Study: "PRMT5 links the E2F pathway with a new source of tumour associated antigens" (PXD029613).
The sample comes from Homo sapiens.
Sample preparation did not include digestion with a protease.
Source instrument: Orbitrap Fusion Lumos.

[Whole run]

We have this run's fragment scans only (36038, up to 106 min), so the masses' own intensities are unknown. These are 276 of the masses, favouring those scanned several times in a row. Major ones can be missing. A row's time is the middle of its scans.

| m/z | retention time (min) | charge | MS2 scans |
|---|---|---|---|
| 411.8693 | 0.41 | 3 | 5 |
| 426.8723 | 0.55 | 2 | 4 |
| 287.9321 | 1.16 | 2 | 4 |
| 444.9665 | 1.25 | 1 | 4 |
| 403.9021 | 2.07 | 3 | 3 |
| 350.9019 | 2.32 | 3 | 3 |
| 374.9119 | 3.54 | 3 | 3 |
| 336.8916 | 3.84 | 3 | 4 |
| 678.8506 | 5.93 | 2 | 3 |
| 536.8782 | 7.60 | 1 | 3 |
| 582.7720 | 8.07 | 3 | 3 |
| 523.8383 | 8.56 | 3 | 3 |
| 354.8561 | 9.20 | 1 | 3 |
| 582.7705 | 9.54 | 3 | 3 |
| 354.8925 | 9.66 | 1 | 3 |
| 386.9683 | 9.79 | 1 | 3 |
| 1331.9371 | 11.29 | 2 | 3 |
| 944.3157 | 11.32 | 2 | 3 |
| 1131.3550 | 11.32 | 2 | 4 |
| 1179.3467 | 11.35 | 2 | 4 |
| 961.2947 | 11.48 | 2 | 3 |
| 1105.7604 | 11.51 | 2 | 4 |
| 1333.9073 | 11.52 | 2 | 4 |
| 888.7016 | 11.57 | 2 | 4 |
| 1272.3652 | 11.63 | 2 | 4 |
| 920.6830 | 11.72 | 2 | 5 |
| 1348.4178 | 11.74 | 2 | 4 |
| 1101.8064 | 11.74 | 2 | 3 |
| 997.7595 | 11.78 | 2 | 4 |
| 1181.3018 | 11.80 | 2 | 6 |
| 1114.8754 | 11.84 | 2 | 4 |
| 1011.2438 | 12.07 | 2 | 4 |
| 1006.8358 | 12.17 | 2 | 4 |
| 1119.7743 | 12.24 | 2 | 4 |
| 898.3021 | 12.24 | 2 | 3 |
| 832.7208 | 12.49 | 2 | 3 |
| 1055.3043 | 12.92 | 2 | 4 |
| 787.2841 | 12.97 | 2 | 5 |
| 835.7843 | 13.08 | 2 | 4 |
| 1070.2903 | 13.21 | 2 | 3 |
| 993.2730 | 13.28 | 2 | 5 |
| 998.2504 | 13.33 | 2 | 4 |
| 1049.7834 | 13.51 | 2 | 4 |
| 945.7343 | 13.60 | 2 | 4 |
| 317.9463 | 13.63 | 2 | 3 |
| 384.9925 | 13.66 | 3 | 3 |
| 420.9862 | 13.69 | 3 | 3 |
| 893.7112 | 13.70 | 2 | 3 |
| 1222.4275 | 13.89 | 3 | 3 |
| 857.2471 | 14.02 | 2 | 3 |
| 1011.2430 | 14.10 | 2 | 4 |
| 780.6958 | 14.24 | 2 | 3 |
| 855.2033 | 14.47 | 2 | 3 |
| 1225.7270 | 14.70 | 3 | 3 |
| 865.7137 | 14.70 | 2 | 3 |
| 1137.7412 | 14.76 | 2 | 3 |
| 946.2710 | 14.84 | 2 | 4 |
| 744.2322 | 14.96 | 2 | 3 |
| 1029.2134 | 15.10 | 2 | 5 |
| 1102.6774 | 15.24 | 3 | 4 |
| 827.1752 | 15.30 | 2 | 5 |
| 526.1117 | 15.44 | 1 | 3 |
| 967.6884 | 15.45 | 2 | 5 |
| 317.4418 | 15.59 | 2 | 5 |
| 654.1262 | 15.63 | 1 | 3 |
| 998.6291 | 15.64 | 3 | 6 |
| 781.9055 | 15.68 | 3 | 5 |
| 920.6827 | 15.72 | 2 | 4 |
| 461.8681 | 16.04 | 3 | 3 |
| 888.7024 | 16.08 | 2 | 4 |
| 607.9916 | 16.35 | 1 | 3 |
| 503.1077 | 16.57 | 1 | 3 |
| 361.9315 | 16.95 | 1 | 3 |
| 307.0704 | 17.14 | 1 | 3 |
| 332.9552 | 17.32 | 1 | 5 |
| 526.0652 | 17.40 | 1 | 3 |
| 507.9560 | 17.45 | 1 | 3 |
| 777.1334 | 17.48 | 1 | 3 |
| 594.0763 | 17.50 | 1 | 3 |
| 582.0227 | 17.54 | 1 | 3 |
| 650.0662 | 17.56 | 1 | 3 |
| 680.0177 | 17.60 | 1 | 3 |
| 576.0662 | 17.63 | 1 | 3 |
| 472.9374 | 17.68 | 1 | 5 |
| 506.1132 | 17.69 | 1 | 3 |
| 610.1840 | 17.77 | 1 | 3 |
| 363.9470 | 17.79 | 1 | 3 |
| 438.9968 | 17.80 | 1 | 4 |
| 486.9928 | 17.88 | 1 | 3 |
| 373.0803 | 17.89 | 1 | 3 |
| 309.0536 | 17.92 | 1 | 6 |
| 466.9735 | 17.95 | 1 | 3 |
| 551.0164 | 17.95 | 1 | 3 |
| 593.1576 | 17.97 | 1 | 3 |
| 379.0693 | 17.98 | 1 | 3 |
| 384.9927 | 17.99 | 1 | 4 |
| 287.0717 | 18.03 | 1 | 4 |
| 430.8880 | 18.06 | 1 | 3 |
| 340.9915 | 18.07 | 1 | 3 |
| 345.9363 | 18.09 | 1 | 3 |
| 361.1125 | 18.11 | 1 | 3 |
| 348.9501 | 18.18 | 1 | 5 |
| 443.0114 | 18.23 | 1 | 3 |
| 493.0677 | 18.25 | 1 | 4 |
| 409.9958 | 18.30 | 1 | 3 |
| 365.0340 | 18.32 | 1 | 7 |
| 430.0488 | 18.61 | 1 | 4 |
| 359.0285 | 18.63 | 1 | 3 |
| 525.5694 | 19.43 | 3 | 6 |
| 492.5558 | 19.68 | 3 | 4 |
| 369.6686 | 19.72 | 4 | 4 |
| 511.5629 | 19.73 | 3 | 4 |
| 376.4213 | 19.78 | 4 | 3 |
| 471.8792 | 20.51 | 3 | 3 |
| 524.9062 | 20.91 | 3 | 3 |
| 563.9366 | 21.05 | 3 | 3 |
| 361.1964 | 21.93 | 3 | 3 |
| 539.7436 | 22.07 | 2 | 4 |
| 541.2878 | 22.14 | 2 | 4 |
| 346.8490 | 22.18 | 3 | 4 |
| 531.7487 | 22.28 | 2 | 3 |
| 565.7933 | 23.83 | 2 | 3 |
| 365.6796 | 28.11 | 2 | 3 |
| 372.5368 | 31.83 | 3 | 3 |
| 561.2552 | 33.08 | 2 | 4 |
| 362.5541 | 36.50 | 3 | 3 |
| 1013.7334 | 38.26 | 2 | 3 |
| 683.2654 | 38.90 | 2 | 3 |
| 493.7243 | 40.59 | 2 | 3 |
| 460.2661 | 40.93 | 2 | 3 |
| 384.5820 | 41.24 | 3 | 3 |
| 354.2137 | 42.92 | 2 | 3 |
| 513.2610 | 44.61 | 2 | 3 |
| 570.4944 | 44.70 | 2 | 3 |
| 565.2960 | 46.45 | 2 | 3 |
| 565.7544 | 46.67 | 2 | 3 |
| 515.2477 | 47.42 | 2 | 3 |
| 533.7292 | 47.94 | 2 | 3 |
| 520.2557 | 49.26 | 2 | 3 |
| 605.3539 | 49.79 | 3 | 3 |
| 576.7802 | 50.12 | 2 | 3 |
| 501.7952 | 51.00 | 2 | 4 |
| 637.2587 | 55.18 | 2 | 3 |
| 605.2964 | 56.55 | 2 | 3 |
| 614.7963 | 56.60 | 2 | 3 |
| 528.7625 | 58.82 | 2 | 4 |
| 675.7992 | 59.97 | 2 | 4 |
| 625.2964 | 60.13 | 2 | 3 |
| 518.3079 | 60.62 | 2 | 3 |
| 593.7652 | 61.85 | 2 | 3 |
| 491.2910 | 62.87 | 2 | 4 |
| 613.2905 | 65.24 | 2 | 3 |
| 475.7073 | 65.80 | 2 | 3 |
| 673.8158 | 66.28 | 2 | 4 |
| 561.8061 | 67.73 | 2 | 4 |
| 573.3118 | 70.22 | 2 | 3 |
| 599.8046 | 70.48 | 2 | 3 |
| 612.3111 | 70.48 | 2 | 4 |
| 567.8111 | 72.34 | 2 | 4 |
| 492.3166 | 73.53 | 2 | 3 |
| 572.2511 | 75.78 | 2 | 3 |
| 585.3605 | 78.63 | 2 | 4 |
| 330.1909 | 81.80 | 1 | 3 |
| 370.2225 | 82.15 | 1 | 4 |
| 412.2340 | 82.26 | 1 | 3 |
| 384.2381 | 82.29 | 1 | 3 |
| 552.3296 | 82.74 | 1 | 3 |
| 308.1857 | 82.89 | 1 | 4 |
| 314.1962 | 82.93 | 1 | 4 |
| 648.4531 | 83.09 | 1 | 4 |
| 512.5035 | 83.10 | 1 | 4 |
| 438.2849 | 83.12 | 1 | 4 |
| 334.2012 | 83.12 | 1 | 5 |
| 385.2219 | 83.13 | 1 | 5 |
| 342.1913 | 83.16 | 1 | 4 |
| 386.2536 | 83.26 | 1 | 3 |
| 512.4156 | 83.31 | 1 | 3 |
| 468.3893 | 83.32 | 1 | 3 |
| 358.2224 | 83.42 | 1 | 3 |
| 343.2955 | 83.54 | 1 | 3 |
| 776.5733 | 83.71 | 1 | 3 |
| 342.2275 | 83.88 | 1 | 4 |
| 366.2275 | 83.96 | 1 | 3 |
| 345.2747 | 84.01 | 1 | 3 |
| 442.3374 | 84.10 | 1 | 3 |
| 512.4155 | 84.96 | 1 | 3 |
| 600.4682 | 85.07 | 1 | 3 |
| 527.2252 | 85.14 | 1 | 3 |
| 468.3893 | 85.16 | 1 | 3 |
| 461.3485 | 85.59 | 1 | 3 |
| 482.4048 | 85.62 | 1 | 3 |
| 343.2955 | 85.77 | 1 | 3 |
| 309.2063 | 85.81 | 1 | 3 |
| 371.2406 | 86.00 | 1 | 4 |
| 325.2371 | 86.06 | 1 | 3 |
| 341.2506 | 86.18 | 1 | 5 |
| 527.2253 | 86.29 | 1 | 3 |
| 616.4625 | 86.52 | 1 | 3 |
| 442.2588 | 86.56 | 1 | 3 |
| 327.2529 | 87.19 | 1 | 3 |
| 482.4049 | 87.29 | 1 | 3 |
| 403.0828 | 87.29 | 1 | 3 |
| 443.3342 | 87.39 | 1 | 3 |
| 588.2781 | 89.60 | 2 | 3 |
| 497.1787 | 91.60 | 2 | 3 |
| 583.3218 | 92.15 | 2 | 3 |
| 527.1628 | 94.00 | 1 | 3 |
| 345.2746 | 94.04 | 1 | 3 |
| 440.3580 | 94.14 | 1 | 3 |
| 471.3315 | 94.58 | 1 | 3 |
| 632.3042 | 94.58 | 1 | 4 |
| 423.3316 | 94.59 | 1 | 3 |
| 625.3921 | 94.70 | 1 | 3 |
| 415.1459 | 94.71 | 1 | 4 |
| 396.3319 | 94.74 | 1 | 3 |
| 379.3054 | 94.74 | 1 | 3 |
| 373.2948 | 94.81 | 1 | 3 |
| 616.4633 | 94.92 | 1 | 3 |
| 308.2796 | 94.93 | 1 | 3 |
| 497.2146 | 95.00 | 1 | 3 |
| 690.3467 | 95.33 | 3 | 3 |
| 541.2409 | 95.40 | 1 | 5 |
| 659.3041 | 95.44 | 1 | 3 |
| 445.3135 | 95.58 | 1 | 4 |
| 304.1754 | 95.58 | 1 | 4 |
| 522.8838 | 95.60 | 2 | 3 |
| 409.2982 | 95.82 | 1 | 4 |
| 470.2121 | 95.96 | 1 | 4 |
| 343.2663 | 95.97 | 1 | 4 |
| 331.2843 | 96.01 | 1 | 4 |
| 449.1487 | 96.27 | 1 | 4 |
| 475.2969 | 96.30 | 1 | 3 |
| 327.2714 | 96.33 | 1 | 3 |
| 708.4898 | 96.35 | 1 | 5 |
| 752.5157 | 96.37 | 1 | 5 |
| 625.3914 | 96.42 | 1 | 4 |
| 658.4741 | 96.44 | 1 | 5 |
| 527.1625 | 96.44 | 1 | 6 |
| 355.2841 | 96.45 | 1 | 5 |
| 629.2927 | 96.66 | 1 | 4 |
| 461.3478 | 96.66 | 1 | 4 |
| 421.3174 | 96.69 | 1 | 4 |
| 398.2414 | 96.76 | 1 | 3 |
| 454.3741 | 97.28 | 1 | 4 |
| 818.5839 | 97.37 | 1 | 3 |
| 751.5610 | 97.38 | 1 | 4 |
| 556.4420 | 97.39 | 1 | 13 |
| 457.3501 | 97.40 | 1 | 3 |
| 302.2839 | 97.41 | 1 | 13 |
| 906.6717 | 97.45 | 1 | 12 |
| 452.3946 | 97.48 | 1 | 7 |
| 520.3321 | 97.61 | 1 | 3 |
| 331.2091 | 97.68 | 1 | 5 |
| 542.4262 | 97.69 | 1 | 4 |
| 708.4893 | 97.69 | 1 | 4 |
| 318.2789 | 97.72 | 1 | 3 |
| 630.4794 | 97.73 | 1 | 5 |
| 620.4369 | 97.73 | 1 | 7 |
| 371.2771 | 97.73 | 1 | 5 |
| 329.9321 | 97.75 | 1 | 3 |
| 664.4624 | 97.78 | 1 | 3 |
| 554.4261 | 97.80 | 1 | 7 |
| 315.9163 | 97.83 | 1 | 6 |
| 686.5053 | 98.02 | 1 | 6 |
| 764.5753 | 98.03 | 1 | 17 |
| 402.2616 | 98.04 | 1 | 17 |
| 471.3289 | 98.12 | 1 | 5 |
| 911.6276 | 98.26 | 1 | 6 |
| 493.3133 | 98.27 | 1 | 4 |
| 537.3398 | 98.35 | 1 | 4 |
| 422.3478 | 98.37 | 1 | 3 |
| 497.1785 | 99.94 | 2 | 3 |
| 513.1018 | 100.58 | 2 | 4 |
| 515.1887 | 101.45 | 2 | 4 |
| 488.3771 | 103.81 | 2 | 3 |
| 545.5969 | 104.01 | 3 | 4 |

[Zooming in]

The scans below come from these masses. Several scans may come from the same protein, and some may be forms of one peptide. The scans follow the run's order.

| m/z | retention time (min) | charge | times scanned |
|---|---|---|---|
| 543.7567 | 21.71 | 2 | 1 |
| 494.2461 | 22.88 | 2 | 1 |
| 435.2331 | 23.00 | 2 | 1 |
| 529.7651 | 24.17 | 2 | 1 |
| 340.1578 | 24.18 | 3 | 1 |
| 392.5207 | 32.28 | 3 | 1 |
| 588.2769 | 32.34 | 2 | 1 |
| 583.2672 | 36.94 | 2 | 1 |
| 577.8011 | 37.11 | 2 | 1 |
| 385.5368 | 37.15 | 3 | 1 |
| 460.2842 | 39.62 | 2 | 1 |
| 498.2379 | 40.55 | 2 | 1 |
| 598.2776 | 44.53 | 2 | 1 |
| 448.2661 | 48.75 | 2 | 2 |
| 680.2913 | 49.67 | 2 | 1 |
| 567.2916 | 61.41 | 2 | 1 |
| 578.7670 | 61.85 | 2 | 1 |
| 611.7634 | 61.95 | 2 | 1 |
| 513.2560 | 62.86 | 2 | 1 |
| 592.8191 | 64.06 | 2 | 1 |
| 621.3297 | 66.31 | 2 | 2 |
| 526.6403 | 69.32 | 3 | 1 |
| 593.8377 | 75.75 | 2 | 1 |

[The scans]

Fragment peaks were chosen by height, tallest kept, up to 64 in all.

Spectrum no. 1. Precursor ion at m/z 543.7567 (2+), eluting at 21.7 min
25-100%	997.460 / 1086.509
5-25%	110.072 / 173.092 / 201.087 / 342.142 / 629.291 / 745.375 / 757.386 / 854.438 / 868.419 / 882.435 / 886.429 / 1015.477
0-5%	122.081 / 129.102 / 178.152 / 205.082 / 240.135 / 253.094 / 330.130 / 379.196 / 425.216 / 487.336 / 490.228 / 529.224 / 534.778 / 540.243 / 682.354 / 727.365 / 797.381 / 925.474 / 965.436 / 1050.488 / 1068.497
Top hit: AEEKSSIHDA 99%
Source protein: Serine/threonine-protein kinase 40 (STK40, Q8N2I9)
Interpreted peaks: 110.07 -> H immonium, 173.09 -> a2, 201.09 -> b2, 205.08 -> y2, 253.09 -> internal HD, 330.13 -> b3, 342.14 -> y3, 379.20 -> y7++, 425.22 -> internal SSIH, 490.23 -> b9-H2O++, 629.29 -> y6, 727.37 -> b7-H2O, 745.38 -> b7, 757.39 -> y7, 854.44 -> a8, 868.42 -> y8-H2O, 882.44 -> b8, 886.43 -> y8, 997.46 -> b9, 1015.48 -> y9, 1086.51 -> p

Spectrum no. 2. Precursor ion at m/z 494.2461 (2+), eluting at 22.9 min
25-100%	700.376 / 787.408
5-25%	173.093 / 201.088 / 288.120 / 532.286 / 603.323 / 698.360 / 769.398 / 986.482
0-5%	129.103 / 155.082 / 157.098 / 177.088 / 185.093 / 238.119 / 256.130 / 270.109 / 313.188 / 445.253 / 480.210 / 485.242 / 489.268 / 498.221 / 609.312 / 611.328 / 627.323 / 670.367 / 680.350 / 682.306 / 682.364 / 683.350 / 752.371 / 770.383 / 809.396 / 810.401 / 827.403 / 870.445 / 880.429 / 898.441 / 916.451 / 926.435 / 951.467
Top hit: AESPASRQAA 99%
Source protein: Transcriptional repressor p66-alpha (GATAD2A, Q86YP4)
Interpreted peaks: 157.10 -> internal SP-CO, 173.09 -> a2, 185.09 -> internal SP, 201.09 -> b2, 238.12 -> internal SPA-H2O, 256.13 -> internal SPA, 270.11 -> b3-H2O, 288.12 -> b3, 445.25 -> y4, 485.24 -> p-H2O++, 532.29 -> y5, 603.32 -> y6, 611.33 -> internal PASRQA, 682.36 -> y7-H2O, 683.35 -> y7-NH3, 700.38 -> y7, 769.40 -> y8-H2O, 770.38 -> y8-NH3, 787.41 -> y8, 809.40 -> b8-H2O, 827.40 -> b8, 870.45 -> a9, 880.43 -> b9-H2O, 898.44 -> b9, 916.45 -> y9

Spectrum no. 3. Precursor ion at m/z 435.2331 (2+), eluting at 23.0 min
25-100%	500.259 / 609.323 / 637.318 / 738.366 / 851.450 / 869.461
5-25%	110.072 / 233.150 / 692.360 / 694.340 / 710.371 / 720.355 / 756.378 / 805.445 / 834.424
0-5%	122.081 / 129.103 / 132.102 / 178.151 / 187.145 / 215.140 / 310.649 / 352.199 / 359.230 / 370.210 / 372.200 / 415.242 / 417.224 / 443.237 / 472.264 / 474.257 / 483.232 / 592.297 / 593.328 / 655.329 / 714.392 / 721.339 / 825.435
Top hit: RSQAGHTL 80% / QSRQHTI 15% / TRNQHTL 5%
The fragments do not clearly separate these candidates.
Source protein: Plakophilin-2 (PKP2, Q99959), if the peptide is right
Interpreted peaks (best match): 110.07 -> H immonium, 132.10 -> y1, 215.14 -> y2-H2O, 233.15 -> y2, 310.65 -> b6-NH3++, 352.20 -> y3-H2O, 370.21 -> y3, 372.20 -> b3, 415.24 -> a4, 443.24 -> b4, 472.26 -> a5, 483.23 -> b5-NH3, 500.26 -> b5, 609.32 -> a6, 637.32 -> b6, 710.37 -> a7, 720.36 -> b7-H2O, 721.34 -> b7-NH3, 738.37 -> b7, 869.46 -> p

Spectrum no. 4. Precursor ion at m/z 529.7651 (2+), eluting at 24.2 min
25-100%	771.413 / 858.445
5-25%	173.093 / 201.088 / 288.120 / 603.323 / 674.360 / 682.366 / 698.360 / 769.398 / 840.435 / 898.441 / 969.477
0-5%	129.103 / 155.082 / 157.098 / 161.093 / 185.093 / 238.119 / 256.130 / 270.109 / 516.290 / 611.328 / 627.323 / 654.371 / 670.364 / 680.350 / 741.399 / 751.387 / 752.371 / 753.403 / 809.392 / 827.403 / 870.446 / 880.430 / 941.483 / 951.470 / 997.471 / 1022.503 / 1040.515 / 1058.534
Against scan 2, the neutral mass is about 71.04 Da heavier. The peaks in common include scan 2's b2, b3, b8 and b9. Moved by the same mass: that scan's y4 to 516.29 (y5 here), y5 to 603.32 (y6 here), y6 to 674.36 (y7 here), y7 to 771.41 (y8 here), y8 to 858.45 (y9 here).
Top hit: AESPASRQAAA 99%
Source protein: Transcriptional repressor p66-alpha (GATAD2A, Q86YP4)
Interpreted peaks: 157.10 -> internal SP-CO, 161.09 -> y2, 173.09 -> a2, 185.09 -> internal SP, 201.09 -> b2, 238.12 -> internal SPA-H2O, 256.13 -> internal SPA, 270.11 -> b3-H2O, 288.12 -> b3, 516.29 -> y5, 603.32 -> y6, 611.33 -> internal PASRQA, 674.36 -> y7, 753.40 -> y8-H2O, 771.41 -> y8, 809.39 -> b8-H2O, 827.40 -> b8, 840.44 -> y9-H2O, 858.45 -> y9, 870.45 -> a9, 880.43 -> b9-H2O, 898.44 -> b9, 941.48 -> a10, 951.47 -> b10-H2O, 969.48 -> b10

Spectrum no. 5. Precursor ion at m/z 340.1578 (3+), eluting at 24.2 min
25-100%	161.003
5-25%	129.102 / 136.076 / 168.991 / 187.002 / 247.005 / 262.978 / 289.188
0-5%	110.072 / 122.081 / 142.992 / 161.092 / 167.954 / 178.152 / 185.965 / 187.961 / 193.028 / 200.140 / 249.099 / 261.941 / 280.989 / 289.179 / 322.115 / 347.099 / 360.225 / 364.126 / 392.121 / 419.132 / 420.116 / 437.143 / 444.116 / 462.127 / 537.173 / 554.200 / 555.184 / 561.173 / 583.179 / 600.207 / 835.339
Top hit: NEHDYAKAA 90%
Source protein: ER membrane protein complex subunit 2 (EMC2, Q15006)
Interpreted peaks: 110.07 -> H immonium, 136.08 -> Y immonium, 161.09 -> y2, 289.19 -> y3, 360.23 -> y4, 364.13 -> b3-NH3

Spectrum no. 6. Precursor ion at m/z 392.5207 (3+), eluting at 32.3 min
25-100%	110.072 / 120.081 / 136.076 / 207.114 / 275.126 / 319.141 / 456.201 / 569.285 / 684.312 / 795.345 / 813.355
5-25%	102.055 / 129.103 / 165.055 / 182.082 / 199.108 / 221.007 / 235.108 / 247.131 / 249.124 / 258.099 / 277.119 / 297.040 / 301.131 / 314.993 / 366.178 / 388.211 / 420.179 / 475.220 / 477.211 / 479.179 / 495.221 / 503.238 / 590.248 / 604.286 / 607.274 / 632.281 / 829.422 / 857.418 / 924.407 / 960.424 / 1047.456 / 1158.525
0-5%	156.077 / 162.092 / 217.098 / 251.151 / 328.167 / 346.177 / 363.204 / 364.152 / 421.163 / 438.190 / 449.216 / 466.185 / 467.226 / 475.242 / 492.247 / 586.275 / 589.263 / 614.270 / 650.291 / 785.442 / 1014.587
Top hit: KSFEDIHHY 99%
Source protein: GTPase KRas (KRAS, P01116)
Interpreted peaks: 102.06 -> E immonium, 110.07 -> H immonium, 120.08 -> F immonium, 136.08 -> Y immonium, 182.08 -> y1, 199.11 -> b2-NH3, 207.11 -> internal SF-CO, 217.10 -> internal SF-H2O, 235.11 -> internal SF, 247.13 -> internal HH-CO, 249.12 -> internal FE-CO, 251.15 -> internal IH, 275.13 -> internal HH, 277.12 -> internal FE, 301.13 -> y2-H2O, 319.14 -> y2, 346.18 -> b3-NH3, 363.20 -> b3, 364.15 -> internal SFE, 366.18 -> internal DIH, 388.21 -> internal IHH, 438.19 -> y3-H2O, 456.20 -> y3, 475.22 -> b4-NH3, 479.18 -> internal SFED, 492.25 -> b4, 495.22 -> internal EDIH, 503.24 -> internal DIHH, 569.29 -> y4, 589.26 -> b5-H2O, 590.25 -> b5-NH3, 607.27 -> b5, 684.31 -> y5, 795.35 -> y6-H2O, 813.36 -> y6, 829.42 -> a7, 857.42 -> b7, 960.42 -> y7, 1047.46 -> y8

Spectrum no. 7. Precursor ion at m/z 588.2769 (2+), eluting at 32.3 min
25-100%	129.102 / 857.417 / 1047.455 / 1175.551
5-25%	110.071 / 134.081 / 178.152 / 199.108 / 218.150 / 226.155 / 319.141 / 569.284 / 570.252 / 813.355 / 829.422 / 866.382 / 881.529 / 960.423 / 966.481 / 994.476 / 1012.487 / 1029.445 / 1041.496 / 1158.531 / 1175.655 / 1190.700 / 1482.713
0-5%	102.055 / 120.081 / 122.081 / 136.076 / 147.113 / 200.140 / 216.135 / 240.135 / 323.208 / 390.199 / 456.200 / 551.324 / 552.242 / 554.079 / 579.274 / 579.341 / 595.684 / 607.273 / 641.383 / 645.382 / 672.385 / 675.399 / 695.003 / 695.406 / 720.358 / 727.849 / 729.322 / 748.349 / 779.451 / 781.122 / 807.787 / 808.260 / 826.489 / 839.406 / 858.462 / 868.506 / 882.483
The same neutral mass as scan 6, in a different charge state and at about the same time. Recurring here: that scan's b5, b7, y2, y3, y4, y6, y7 and y8.
Top hit: KSFEDIHHY 99%
Source protein: GTPase KRas (KRAS, P01116)
Interpreted peaks: 102.06 -> E immonium, 110.07 -> H immonium, 120.08 -> F immonium, 136.08 -> Y immonium, 199.11 -> b2-NH3, 216.14 -> b2, 319.14 -> y2, 456.20 -> y3, 569.28 -> y4, 579.27 -> p-H2O++, 607.27 -> b5, 720.36 -> b6, 813.36 -> y6, 829.42 -> a7, 839.41 -> b7-H2O, 857.42 -> b7, 960.42 -> y7, 966.48 -> a8, 994.48 -> b8, 1029.45 -> y8-H2O, 1047.46 -> y8, 1175.55 -> p

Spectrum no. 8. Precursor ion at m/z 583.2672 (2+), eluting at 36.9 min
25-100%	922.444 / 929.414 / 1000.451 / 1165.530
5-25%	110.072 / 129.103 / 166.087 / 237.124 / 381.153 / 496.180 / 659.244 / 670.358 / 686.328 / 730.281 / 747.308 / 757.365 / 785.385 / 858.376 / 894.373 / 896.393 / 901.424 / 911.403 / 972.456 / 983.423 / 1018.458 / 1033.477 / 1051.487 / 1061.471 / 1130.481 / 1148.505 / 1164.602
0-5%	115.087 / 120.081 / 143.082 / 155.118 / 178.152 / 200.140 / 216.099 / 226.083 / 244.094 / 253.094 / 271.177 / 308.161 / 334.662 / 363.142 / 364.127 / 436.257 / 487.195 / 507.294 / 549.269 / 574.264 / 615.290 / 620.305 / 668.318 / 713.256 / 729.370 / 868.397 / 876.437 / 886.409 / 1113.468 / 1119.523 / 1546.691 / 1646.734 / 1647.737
Compared with scan 5, the neutral mass is about 147.07 Da heavier. Moved by the same mass: scan 5's y2 to 308.16 (y3 here), y3 to 436.26 (y4 here), y4 to 507.29 (y5 here).
Top hit: NEHDYAKAAF 99%
Source protein: ER membrane protein complex subunit 2 (EMC2, Q15006)
Interpreted peaks: 110.07 -> H immonium, 115.09 -> internal AA-CO, 120.08 -> F immonium, 143.08 -> internal AA, 166.09 -> y1, 200.14 -> internal AK, 216.10 -> a2, 226.08 -> b2-H2O, 237.12 -> y2, 244.09 -> b2, 253.09 -> internal HD, 271.18 -> internal AKA, 308.16 -> y3, 363.14 -> b3-H2O, 364.13 -> b3-NH3, 381.15 -> b3, 436.26 -> y4, 487.20 -> internal HDYA, 496.18 -> b4, 507.29 -> y5, 574.26 -> p-H2O++, 659.24 -> b5, 670.36 -> y6, 713.26 -> b6-NH3, 730.28 -> b6, 785.39 -> y7, 858.38 -> b7, 901.42 -> a8, 911.40 -> b8-H2O, 922.44 -> y8, 929.41 -> b8, 972.46 -> a9, 983.42 -> b9-NH3, 1000.45 -> b9, 1033.48 -> y9-H2O, 1051.49 -> y9, 1165.53 -> p

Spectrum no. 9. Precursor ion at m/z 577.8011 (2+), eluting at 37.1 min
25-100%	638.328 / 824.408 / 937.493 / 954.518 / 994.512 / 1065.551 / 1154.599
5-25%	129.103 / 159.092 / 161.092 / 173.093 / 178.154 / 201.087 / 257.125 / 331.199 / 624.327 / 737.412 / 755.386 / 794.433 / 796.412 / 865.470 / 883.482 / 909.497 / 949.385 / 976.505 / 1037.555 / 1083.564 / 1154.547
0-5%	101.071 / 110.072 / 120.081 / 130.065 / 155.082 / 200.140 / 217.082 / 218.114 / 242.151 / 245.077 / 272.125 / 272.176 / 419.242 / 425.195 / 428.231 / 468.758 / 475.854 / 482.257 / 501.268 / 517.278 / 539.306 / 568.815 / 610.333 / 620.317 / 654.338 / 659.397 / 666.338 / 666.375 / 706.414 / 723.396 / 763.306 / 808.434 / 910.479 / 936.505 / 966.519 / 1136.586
Top hit: AEAKTHWLGAA 99%
Source protein: Secretogranin-2 (SCG2, P13521)
Interpreted peaks: 110.07 -> H immonium, 159.09 -> W immonium, 161.09 -> y2, 173.09 -> a2, 200.14 -> internal AK, 201.09 -> b2, 218.11 -> y3, 242.15 -> internal LGA, 272.13 -> b3, 331.20 -> y4, 425.20 -> internal THW, 428.23 -> internal WLGA, 468.76 -> y9-H2O++, 501.27 -> b5, 517.28 -> y5, 610.33 -> a6, 620.32 -> b6-H2O, 638.33 -> b6, 654.34 -> y6, 755.39 -> y7, 796.41 -> a7, 824.41 -> b7, 865.47 -> y8-H2O, 883.48 -> y8, 909.50 -> a8, 936.51 -> y9-H2O, 937.49 -> b8, 954.52 -> y9, 966.52 -> a9, 976.51 -> b9-H2O, 994.51 -> b9, 1037.56 -> a10, 1065.55 -> b10, 1083.56 -> y10, 1154.60 -> p

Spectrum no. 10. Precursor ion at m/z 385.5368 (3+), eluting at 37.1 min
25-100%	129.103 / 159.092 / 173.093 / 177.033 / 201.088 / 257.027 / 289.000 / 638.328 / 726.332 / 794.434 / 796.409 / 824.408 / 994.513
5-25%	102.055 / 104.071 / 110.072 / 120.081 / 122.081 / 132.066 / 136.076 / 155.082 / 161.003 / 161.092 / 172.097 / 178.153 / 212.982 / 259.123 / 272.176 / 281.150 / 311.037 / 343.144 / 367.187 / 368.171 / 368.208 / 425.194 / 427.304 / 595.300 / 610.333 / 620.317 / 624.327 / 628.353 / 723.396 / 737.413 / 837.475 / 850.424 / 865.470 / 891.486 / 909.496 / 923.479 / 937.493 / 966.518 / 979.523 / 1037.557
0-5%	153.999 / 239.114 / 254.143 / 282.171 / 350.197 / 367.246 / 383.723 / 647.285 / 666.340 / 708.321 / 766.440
The same neutral mass as scan 9, in a different charge state and at about the same time. The peaks in common include scan 9's b2, b6, b7, b8, b9 and y2.
Top hit: AEAKTHWLGAA 98%
Source protein: Secretogranin-2 (SCG2, P13521)
Interpreted peaks: 102.06 -> E immonium, 110.07 -> H immonium, 159.09 -> W immonium, 161.09 -> y2, 173.09 -> a2, 201.09 -> b2, 425.19 -> internal THW, 610.33 -> a6, 620.32 -> b6-H2O, 638.33 -> b6, 796.41 -> a7, 824.41 -> b7, 865.47 -> y8-H2O, 909.50 -> a8, 937.49 -> b8, 966.52 -> a9, 994.51 -> b9

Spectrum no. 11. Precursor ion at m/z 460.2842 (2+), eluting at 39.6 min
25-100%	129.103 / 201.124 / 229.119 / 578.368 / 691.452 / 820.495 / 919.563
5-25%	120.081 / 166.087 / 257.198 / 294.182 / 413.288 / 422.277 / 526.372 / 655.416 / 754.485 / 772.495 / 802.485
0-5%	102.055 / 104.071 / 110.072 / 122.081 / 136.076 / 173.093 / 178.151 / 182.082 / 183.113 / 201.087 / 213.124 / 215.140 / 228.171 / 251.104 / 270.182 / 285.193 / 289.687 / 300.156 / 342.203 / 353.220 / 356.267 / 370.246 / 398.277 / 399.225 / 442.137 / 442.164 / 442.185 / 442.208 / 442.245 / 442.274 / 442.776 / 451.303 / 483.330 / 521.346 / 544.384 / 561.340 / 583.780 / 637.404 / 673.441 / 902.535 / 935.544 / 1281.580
Top hit: VEIGVKKF 99%
Source protein: Deoxyribonuclease TATDN1 (TATDN1, Q6P1N9)
Interpreted peaks: 102.06 -> E immonium, 120.08 -> F immonium, 166.09 -> y1, 201.12 -> a2, 228.17 -> internal VK, 229.12 -> b2, 257.20 -> internal KK, 270.18 -> internal IGV, 285.19 -> internal GVK, 289.69 -> y5++, 294.18 -> y2, 300.16 -> internal EIG, 342.20 -> b3, 356.27 -> internal VKK, 398.28 -> internal IGVK, 399.23 -> b4, 413.29 -> internal GVKK, 422.28 -> y3, 521.35 -> y4, 561.34 -> y5-NH3, 578.37 -> y5, 691.45 -> y6, 754.49 -> b7, 802.49 -> y7-H2O, 820.50 -> y7, 919.56 -> p

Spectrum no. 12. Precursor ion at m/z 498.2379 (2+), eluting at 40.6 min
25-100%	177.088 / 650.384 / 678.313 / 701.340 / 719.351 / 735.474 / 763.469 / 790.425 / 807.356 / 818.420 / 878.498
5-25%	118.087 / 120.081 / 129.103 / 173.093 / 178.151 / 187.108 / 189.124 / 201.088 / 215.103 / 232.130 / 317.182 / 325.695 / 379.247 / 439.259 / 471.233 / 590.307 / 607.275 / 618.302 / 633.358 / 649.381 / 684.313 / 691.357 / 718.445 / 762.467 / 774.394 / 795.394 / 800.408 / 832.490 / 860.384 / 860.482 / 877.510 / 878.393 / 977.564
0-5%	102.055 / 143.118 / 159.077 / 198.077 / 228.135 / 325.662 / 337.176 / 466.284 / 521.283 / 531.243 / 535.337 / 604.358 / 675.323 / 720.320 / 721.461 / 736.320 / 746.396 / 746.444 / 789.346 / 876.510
Top hit: AEKSDFEAV 99%
Source protein: Krueppel-like factor 10 (KLF10, Q13118)
Interpreted peaks: 102.06 -> E immonium, 118.09 -> y1, 120.08 -> F immonium, 173.09 -> a2, 189.12 -> y2, 201.09 -> b2, 531.24 -> b5, 678.31 -> b6, 789.35 -> b7-H2O, 795.39 -> y7, 807.36 -> b7, 860.38 -> b8-H2O, 878.39 -> b8

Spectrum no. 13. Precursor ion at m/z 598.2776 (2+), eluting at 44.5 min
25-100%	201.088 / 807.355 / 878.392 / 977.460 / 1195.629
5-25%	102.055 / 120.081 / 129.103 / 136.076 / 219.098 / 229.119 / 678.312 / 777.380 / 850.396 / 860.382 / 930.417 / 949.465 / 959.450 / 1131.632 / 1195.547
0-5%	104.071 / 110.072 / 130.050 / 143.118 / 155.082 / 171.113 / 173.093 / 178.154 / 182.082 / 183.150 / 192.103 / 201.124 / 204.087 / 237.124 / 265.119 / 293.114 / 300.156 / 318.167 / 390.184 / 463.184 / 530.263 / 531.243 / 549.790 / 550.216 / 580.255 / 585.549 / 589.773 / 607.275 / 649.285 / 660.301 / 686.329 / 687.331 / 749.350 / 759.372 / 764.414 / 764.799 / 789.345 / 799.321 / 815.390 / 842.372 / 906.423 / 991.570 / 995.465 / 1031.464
Against scan 12, the neutral mass is about 200.08 Da heavier. Recurring here: scan 12's b2, b5, b6, b7 and b8. Moved by the same mass: that scan's y1 to 318.17 (y3 here), y7 to 995.47 (y9 here).
Top hit: AEKSDFEAVEA 99%
Source protein: Krueppel-like factor 10 (KLF10, Q13118)
Interpreted peaks: 102.06 -> E immonium, 120.08 -> F immonium, 143.12 -> internal AV-CO, 171.11 -> internal AV, 173.09 -> a2, 201.09 -> b2, 201.12 -> internal VE-CO, 219.10 -> y2, 229.12 -> internal VE, 300.16 -> y3-H2O, 318.17 -> y3, 463.18 -> internal DFEA, 531.24 -> b5, 660.30 -> b6-H2O, 678.31 -> b6, 789.35 -> b7-H2O, 807.36 -> b7, 850.40 -> a8, 860.38 -> b8-H2O, 878.39 -> b8, 949.47 -> a9, 959.45 -> b9-H2O, 977.46 -> b9, 995.47 -> y9, 1195.55 -> p

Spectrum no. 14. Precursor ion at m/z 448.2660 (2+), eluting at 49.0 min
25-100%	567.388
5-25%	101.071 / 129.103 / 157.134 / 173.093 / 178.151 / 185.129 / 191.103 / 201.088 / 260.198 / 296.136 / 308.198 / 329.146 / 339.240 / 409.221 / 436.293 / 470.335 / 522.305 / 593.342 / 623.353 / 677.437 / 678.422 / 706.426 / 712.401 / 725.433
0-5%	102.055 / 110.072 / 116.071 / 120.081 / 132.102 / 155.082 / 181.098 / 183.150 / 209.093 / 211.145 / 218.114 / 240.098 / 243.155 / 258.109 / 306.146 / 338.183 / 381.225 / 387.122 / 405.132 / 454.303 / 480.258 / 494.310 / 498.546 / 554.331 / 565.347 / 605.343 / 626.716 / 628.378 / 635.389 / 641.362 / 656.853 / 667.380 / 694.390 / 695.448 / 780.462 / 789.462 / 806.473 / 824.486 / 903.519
Top hit: AEQPPLKL 99%
Source protein: Genetic suppressor element 1 (GSE1, Q14687)
Interpreted peaks: 101.07 -> Q immonium, 102.06 -> E immonium, 132.10 -> y1, 173.09 -> a2, 183.15 -> internal PL-CO, 201.09 -> b2, 211.15 -> internal PL, 240.10 -> internal EQ-H2O, 258.11 -> internal EQ, 260.20 -> y2, 308.20 -> internal PPL, 329.15 -> b3, 339.24 -> internal PLK, 436.29 -> internal PPLK, 470.34 -> y4, 567.39 -> y5, 678.42 -> y6-NH3, 695.45 -> y6, 806.47 -> y7-H2O, 824.49 -> y7

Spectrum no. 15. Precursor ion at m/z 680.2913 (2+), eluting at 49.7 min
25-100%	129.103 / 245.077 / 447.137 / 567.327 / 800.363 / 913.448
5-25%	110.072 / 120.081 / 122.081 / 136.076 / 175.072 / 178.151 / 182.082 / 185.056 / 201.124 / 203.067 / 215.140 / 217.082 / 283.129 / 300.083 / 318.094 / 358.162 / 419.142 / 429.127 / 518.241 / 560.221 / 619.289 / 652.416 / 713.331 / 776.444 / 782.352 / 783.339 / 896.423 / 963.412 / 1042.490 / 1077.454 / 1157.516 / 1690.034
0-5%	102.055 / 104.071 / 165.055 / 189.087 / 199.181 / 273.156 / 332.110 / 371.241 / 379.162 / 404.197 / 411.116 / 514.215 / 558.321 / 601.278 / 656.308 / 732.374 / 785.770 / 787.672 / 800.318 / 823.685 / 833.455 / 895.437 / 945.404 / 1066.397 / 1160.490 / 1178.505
Top hit: DSDEISGKMNTY 99%
Source protein: Coiled-coil domain-containing protein 66 (CCDC66, A2RUB6)
Interpreted peaks: 102.06 -> E immonium, 136.08 -> Y immonium, 175.07 -> a2, 182.08 -> y1, 185.06 -> b2-H2O, 201.12 -> internal IS, 203.07 -> b2, 217.08 -> internal DE-CO, 245.08 -> internal DE, 273.16 -> internal SGK, 283.13 -> y2, 300.08 -> b3-H2O, 318.09 -> b3, 332.11 -> internal SDE, 358.16 -> internal DEI, 379.16 -> y3-H2O, 404.20 -> internal SGKM, 419.14 -> a4, 429.13 -> b4-H2O, 447.14 -> b4, 560.22 -> b5, 656.31 -> y5, 713.33 -> y6, 782.35 -> y7-H2O, 783.34 -> y7-NH3, 800.36 -> y7, 895.44 -> y8-H2O, 896.42 -> y8-NH3, 913.45 -> y8, 945.40 -> b9-H2O, 963.41 -> b9, 1042.49 -> y9, 1077.45 -> b10, 1157.52 -> y10, 1160.49 -> b11-H2O, 1178.51 -> b11

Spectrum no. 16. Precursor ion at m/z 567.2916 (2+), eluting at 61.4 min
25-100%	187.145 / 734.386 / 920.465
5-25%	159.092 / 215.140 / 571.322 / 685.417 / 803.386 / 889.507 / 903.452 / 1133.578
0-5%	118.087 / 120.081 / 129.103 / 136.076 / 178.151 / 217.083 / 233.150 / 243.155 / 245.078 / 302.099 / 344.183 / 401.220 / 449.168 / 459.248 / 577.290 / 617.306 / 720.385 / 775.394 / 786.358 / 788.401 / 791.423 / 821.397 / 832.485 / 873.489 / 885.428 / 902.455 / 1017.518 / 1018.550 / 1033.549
Top hit: DEGFIIRHF 90%
Source protein: Unconventional myosin-VI (MYO6, Q9UM54)
Interpreted peaks: 120.08 -> F immonium, 217.08 -> a2, 245.08 -> b2, 302.10 -> b3, 449.17 -> b4, 459.25 -> y3, 685.42 -> y5, 832.49 -> y6, 889.51 -> y7, 1018.55 -> y8, 1133.58 -> p

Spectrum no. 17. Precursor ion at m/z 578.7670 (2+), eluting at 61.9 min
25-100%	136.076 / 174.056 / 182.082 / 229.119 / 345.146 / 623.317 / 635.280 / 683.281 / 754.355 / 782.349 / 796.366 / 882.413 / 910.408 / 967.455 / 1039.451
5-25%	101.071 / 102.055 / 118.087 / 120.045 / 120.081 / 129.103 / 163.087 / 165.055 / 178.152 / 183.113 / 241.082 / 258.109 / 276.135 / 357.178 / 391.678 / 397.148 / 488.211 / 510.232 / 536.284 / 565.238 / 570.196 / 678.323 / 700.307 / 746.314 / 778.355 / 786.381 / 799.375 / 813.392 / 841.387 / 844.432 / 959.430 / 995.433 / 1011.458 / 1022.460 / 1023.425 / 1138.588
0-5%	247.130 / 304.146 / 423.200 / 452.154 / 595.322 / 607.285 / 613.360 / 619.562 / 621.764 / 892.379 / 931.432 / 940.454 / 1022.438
Top hit: SERDFFQEV 99%
Source protein: Thioredoxin domain-containing protein 9 (TXNDC9, O14530)
Interpreted peaks: 101.07 -> Q immonium, 102.06 -> E immonium, 118.09 -> y1, 120.08 -> F immonium, 229.12 -> y2-H2O, 247.13 -> y2, 357.18 -> y3-H2O, 391.68 -> b6++, 488.21 -> b4, 607.29 -> a5, 635.28 -> b5, 754.36 -> a6, 782.35 -> b6, 882.41 -> a7, 910.41 -> b7, 940.45 -> y7, 1011.46 -> a8, 1039.45 -> b8

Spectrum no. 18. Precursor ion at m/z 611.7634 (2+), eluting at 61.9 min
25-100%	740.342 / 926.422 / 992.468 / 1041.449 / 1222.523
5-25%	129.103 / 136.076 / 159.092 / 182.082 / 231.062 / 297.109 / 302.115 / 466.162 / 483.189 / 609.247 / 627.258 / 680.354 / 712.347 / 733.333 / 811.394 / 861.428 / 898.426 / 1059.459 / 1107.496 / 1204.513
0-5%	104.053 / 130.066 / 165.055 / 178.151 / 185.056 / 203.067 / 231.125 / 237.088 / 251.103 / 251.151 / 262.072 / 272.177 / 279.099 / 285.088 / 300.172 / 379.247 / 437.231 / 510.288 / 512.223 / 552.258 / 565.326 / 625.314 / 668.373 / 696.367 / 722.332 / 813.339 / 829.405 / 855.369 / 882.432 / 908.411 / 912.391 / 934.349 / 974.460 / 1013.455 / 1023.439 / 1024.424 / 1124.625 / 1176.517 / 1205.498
Top hit: DDMKHLWDY 99%
Source protein: Actin-related protein 2 (ACTR2, P61160)
Interpreted peaks: 104.05 -> M immonium, 136.08 -> Y immonium, 159.09 -> W immonium, 182.08 -> y1, 203.07 -> a2, 231.06 -> b2, 237.09 -> b4-NH3++, 251.15 -> internal HL, 272.18 -> internal LW-CO, 279.10 -> y2-H2O, 297.11 -> y2, 300.17 -> internal LW, 302.12 -> internal WD, 379.25 -> internal KHL, 437.23 -> internal HLW, 483.19 -> y3, 510.29 -> internal MKHL, 512.22 -> b8-H2O++, 552.26 -> internal HLWD, 565.33 -> internal KHLW, 609.25 -> b5-H2O, 627.26 -> b5, 712.35 -> a6, 722.33 -> b6-H2O, 733.33 -> y5, 740.34 -> b6, 861.43 -> y6, 898.43 -> a7, 908.41 -> b7-H2O, 926.42 -> b7, 974.46 -> y7-H2O, 992.47 -> y7, 1013.46 -> a8, 1023.44 -> b8-H2O, 1024.42 -> b8-NH3, 1041.45 -> b8, 1107.50 -> y8, 1222.52 -> p

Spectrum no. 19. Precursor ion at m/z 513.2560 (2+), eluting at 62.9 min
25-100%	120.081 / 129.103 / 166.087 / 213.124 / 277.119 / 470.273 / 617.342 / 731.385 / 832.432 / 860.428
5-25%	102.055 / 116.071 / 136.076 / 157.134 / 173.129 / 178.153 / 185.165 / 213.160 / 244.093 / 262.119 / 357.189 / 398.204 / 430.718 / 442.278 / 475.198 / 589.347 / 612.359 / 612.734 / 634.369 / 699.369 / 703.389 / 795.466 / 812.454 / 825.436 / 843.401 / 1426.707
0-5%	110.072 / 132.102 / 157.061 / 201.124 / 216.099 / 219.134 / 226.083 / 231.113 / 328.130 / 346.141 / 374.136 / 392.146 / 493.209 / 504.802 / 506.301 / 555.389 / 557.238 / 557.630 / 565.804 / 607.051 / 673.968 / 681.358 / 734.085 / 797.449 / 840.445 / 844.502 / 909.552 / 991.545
Top hit: REALFNEF 99%
Source protein: Transcription elongation regulator 1 (TCERG1, O14776)
Interpreted peaks: 102.06 -> E immonium, 120.08 -> F immonium, 166.09 -> y1, 216.10 -> internal NE-CO, 226.08 -> internal NE-H2O, 244.09 -> internal NE, 262.12 -> internal FN, 277.12 -> y2-H2O, 357.19 -> b3, 392.15 -> y3-NH3, 430.72 -> b7++, 442.28 -> a4, 470.27 -> b4, 589.35 -> a5, 617.34 -> b5, 703.39 -> a6, 731.39 -> b6, 832.43 -> a7, 843.40 -> b7-NH3, 860.43 -> b7

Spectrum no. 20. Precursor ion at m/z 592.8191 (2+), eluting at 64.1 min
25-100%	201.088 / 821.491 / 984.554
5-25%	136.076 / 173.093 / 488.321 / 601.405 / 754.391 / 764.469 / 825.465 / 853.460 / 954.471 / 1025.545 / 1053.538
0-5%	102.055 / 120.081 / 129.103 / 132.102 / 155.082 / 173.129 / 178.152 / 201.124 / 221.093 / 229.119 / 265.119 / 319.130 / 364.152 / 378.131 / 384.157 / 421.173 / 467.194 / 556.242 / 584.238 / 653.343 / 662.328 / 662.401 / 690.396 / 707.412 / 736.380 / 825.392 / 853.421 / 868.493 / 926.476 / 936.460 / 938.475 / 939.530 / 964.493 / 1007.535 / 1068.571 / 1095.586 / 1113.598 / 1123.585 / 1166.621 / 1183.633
Top hit: AEYGYIRTVL 99%
Source protein: Plakophilin-2 (PKP2, Q99959)
Interpreted peaks: 102.06 -> E immonium, 132.10 -> y1, 136.08 -> Y immonium, 173.09 -> a2, 173.13 -> internal TV-CO, 201.09 -> b2, 201.12 -> internal TV, 221.09 -> internal YG, 364.15 -> b3, 384.16 -> internal YGY, 421.17 -> b4, 488.32 -> y4, 556.24 -> a5, 584.24 -> b5, 601.41 -> y5, 764.47 -> y6, 821.49 -> y7, 853.42 -> b7, 926.48 -> a8, 936.46 -> b8-H2O, 954.47 -> b8, 984.55 -> y8, 1025.55 -> a9, 1053.54 -> b9, 1095.59 -> y9-H2O, 1113.60 -> y9

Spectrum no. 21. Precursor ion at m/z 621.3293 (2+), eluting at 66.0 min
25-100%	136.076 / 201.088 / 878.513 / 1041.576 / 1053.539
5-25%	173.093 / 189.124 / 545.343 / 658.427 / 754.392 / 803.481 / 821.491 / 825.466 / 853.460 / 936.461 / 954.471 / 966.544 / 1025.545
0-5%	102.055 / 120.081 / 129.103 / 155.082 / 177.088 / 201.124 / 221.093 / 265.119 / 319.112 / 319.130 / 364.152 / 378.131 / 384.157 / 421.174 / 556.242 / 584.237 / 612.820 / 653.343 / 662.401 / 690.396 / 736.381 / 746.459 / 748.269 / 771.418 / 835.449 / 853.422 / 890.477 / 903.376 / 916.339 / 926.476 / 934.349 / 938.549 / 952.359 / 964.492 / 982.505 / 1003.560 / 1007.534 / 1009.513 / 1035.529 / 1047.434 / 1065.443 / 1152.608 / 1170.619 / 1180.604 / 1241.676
Against scan 20, the neutral mass is about 57.02 Da heavier. Recurring here: scan 20's b2, b3, b4, b5, b7, b8 and b9. Shifted by that mass: scan 20's y1 to 189.12 (y2 here), y4 to 545.34 (y5 here), y5 to 658.43 (y6 here), y6 to 821.49 (y7 here), y7 to 878.51 (y8 here).
Top hit: AEYGYIRTVLG 99%
Source protein: Plakophilin-2 (PKP2, Q99959)
Interpreted peaks: 102.06 -> E immonium, 136.08 -> Y immonium, 173.09 -> a2, 189.12 -> y2, 201.09 -> b2, 201.12 -> internal TV, 221.09 -> internal YG, 364.15 -> b3, 384.16 -> internal YGY, 421.17 -> b4, 545.34 -> y5, 556.24 -> a5, 584.24 -> b5, 612.82 -> p-NH3++, 658.43 -> y6, 803.48 -> y7-H2O, 821.49 -> y7, 853.42 -> b7, 878.51 -> y8, 926.48 -> a8, 936.46 -> b8-H2O, 954.47 -> b8, 1025.55 -> a9, 1035.53 -> b9-H2O, 1041.58 -> y9, 1053.54 -> b9, 1152.61 -> y10-H2O, 1170.62 -> y10

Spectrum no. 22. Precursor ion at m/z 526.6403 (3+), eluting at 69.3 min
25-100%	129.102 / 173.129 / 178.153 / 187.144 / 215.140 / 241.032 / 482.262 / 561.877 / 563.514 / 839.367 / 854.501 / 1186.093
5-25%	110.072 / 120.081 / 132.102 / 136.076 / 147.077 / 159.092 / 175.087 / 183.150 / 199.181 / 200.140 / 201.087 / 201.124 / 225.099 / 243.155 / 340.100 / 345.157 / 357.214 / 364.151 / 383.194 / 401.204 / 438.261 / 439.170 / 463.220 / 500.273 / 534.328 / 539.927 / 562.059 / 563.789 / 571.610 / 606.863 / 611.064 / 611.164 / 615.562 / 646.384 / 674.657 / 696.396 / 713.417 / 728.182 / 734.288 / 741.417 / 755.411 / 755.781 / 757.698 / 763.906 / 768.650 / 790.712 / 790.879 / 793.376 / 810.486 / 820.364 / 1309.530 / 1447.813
Top hit: unassigned

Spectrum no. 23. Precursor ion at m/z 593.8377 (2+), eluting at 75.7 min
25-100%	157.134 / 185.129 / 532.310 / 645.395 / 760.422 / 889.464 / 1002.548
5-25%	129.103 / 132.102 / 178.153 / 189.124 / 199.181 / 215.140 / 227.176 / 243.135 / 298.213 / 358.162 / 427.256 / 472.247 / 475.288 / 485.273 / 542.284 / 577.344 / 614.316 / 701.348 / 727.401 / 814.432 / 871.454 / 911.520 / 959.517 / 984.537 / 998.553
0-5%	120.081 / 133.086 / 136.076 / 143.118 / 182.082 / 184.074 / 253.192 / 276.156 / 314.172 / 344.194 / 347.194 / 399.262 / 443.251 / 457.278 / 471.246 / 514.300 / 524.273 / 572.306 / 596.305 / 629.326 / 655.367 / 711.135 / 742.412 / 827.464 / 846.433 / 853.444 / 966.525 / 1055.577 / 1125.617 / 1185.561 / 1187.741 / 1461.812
Top hit: ALLEDLGKASGL 99%
Source protein: Methyltransferase-like 26 (METTL26, Q96S19)
Interpreted peaks: 132.10 -> y1, 157.13 -> a2, 185.13 -> b2, 189.12 -> y2, 199.18 -> internal LL-CO, 215.14 -> internal LE-CO, 227.18 -> internal LL, 243.14 -> internal LE, 276.16 -> y3, 298.21 -> b3, 344.19 -> internal GKAS, 347.19 -> y4, 358.16 -> internal LED, 399.26 -> a4, 427.26 -> b4, 457.28 -> y5-H2O, 471.25 -> internal LLED, 475.29 -> y5, 514.30 -> y6-H2O, 524.27 -> b5-H2O, 532.31 -> y6, 542.28 -> b5, 645.40 -> y7, 655.37 -> b6, 742.41 -> y8-H2O, 760.42 -> y8, 871.45 -> y9-H2O, 889.46 -> y9, 911.52 -> b9, 984.54 -> y10-H2O, 998.55 -> b10, 1002.55 -> y10, 1055.58 -> b11

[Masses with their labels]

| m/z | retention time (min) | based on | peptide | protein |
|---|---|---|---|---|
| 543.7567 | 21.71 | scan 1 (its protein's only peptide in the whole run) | AEEKSSIHDA | STK40 (rests on one peptide) |
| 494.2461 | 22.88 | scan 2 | AESPASRQAA | GATAD2A |
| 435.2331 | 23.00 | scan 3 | RSQAGHTL (uncertain) | PKP2, if the peptide is right |
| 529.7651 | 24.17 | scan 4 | AESPASRQAAA | GATAD2A |
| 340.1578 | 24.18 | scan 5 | NEHDYAKAA | EMC2 |
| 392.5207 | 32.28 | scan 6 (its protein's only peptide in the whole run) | KSFEDIHHY | KRAS (rests on one peptide) |
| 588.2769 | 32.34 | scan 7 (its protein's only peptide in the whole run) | KSFEDIHHY | KRAS (rests on one peptide) |
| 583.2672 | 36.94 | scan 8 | NEHDYAKAAF | EMC2 |
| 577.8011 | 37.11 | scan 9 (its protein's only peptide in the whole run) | AEAKTHWLGAA | SCG2 (rests on one peptide) |
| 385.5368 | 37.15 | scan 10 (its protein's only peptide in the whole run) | AEAKTHWLGAA | SCG2 (rests on one peptide) |
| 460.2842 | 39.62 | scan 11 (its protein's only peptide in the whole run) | VEIGVKKF | TATDN1 (rests on one peptide) |
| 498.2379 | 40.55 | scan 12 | AEKSDFEAV | KLF10 |
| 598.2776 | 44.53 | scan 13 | AEKSDFEAVEA | KLF10 |
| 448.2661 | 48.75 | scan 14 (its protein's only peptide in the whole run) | AEQPPLKL | GSE1 (rests on one peptide) |
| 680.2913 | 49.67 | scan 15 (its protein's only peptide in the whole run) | DSDEISGKMNTY | CCDC66 (rests on one peptide) |
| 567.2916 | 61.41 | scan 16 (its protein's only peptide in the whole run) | DEGFIIRHF | MYO6 (rests on one peptide) |
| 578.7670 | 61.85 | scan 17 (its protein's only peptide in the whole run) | SERDFFQEV | TXNDC9 (rests on one peptide) |
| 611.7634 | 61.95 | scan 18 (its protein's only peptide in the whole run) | DDMKHLWDY | ACTR2 (rests on one peptide) |
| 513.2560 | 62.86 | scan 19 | REALFNEF | TCERG1 |
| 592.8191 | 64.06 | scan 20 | AEYGYIRTVL | PKP2 |
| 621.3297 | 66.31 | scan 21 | AEYGYIRTVLG | PKP2 |
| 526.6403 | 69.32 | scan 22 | unassigned | - |
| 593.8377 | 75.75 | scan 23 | ALLEDLGKASGL | METTL26 |

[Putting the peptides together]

- Scans 2 and 4: 2 peptides of Transcriptional repressor p66-alpha (GATAD2A, Q86YP4). These scans cover residues 338-348 of its 633 residues.
- Scans 5 and 8: 2 peptides of ER membrane protein complex subunit 2 (EMC2, Q15006). These scans cover residues 167-176 of its 297 residues.
- Scans 12 and 13: 2 peptides of Krueppel-like factor 10 (KLF10, Q13118). These scans cover residues 34-44 of its 480 residues.
- Scans 20 and 21: 2 peptides of Plakophilin-2 (PKP2, Q99959). These scans cover residues 8-18 of its 881 residues. Scan 3 may belong here too.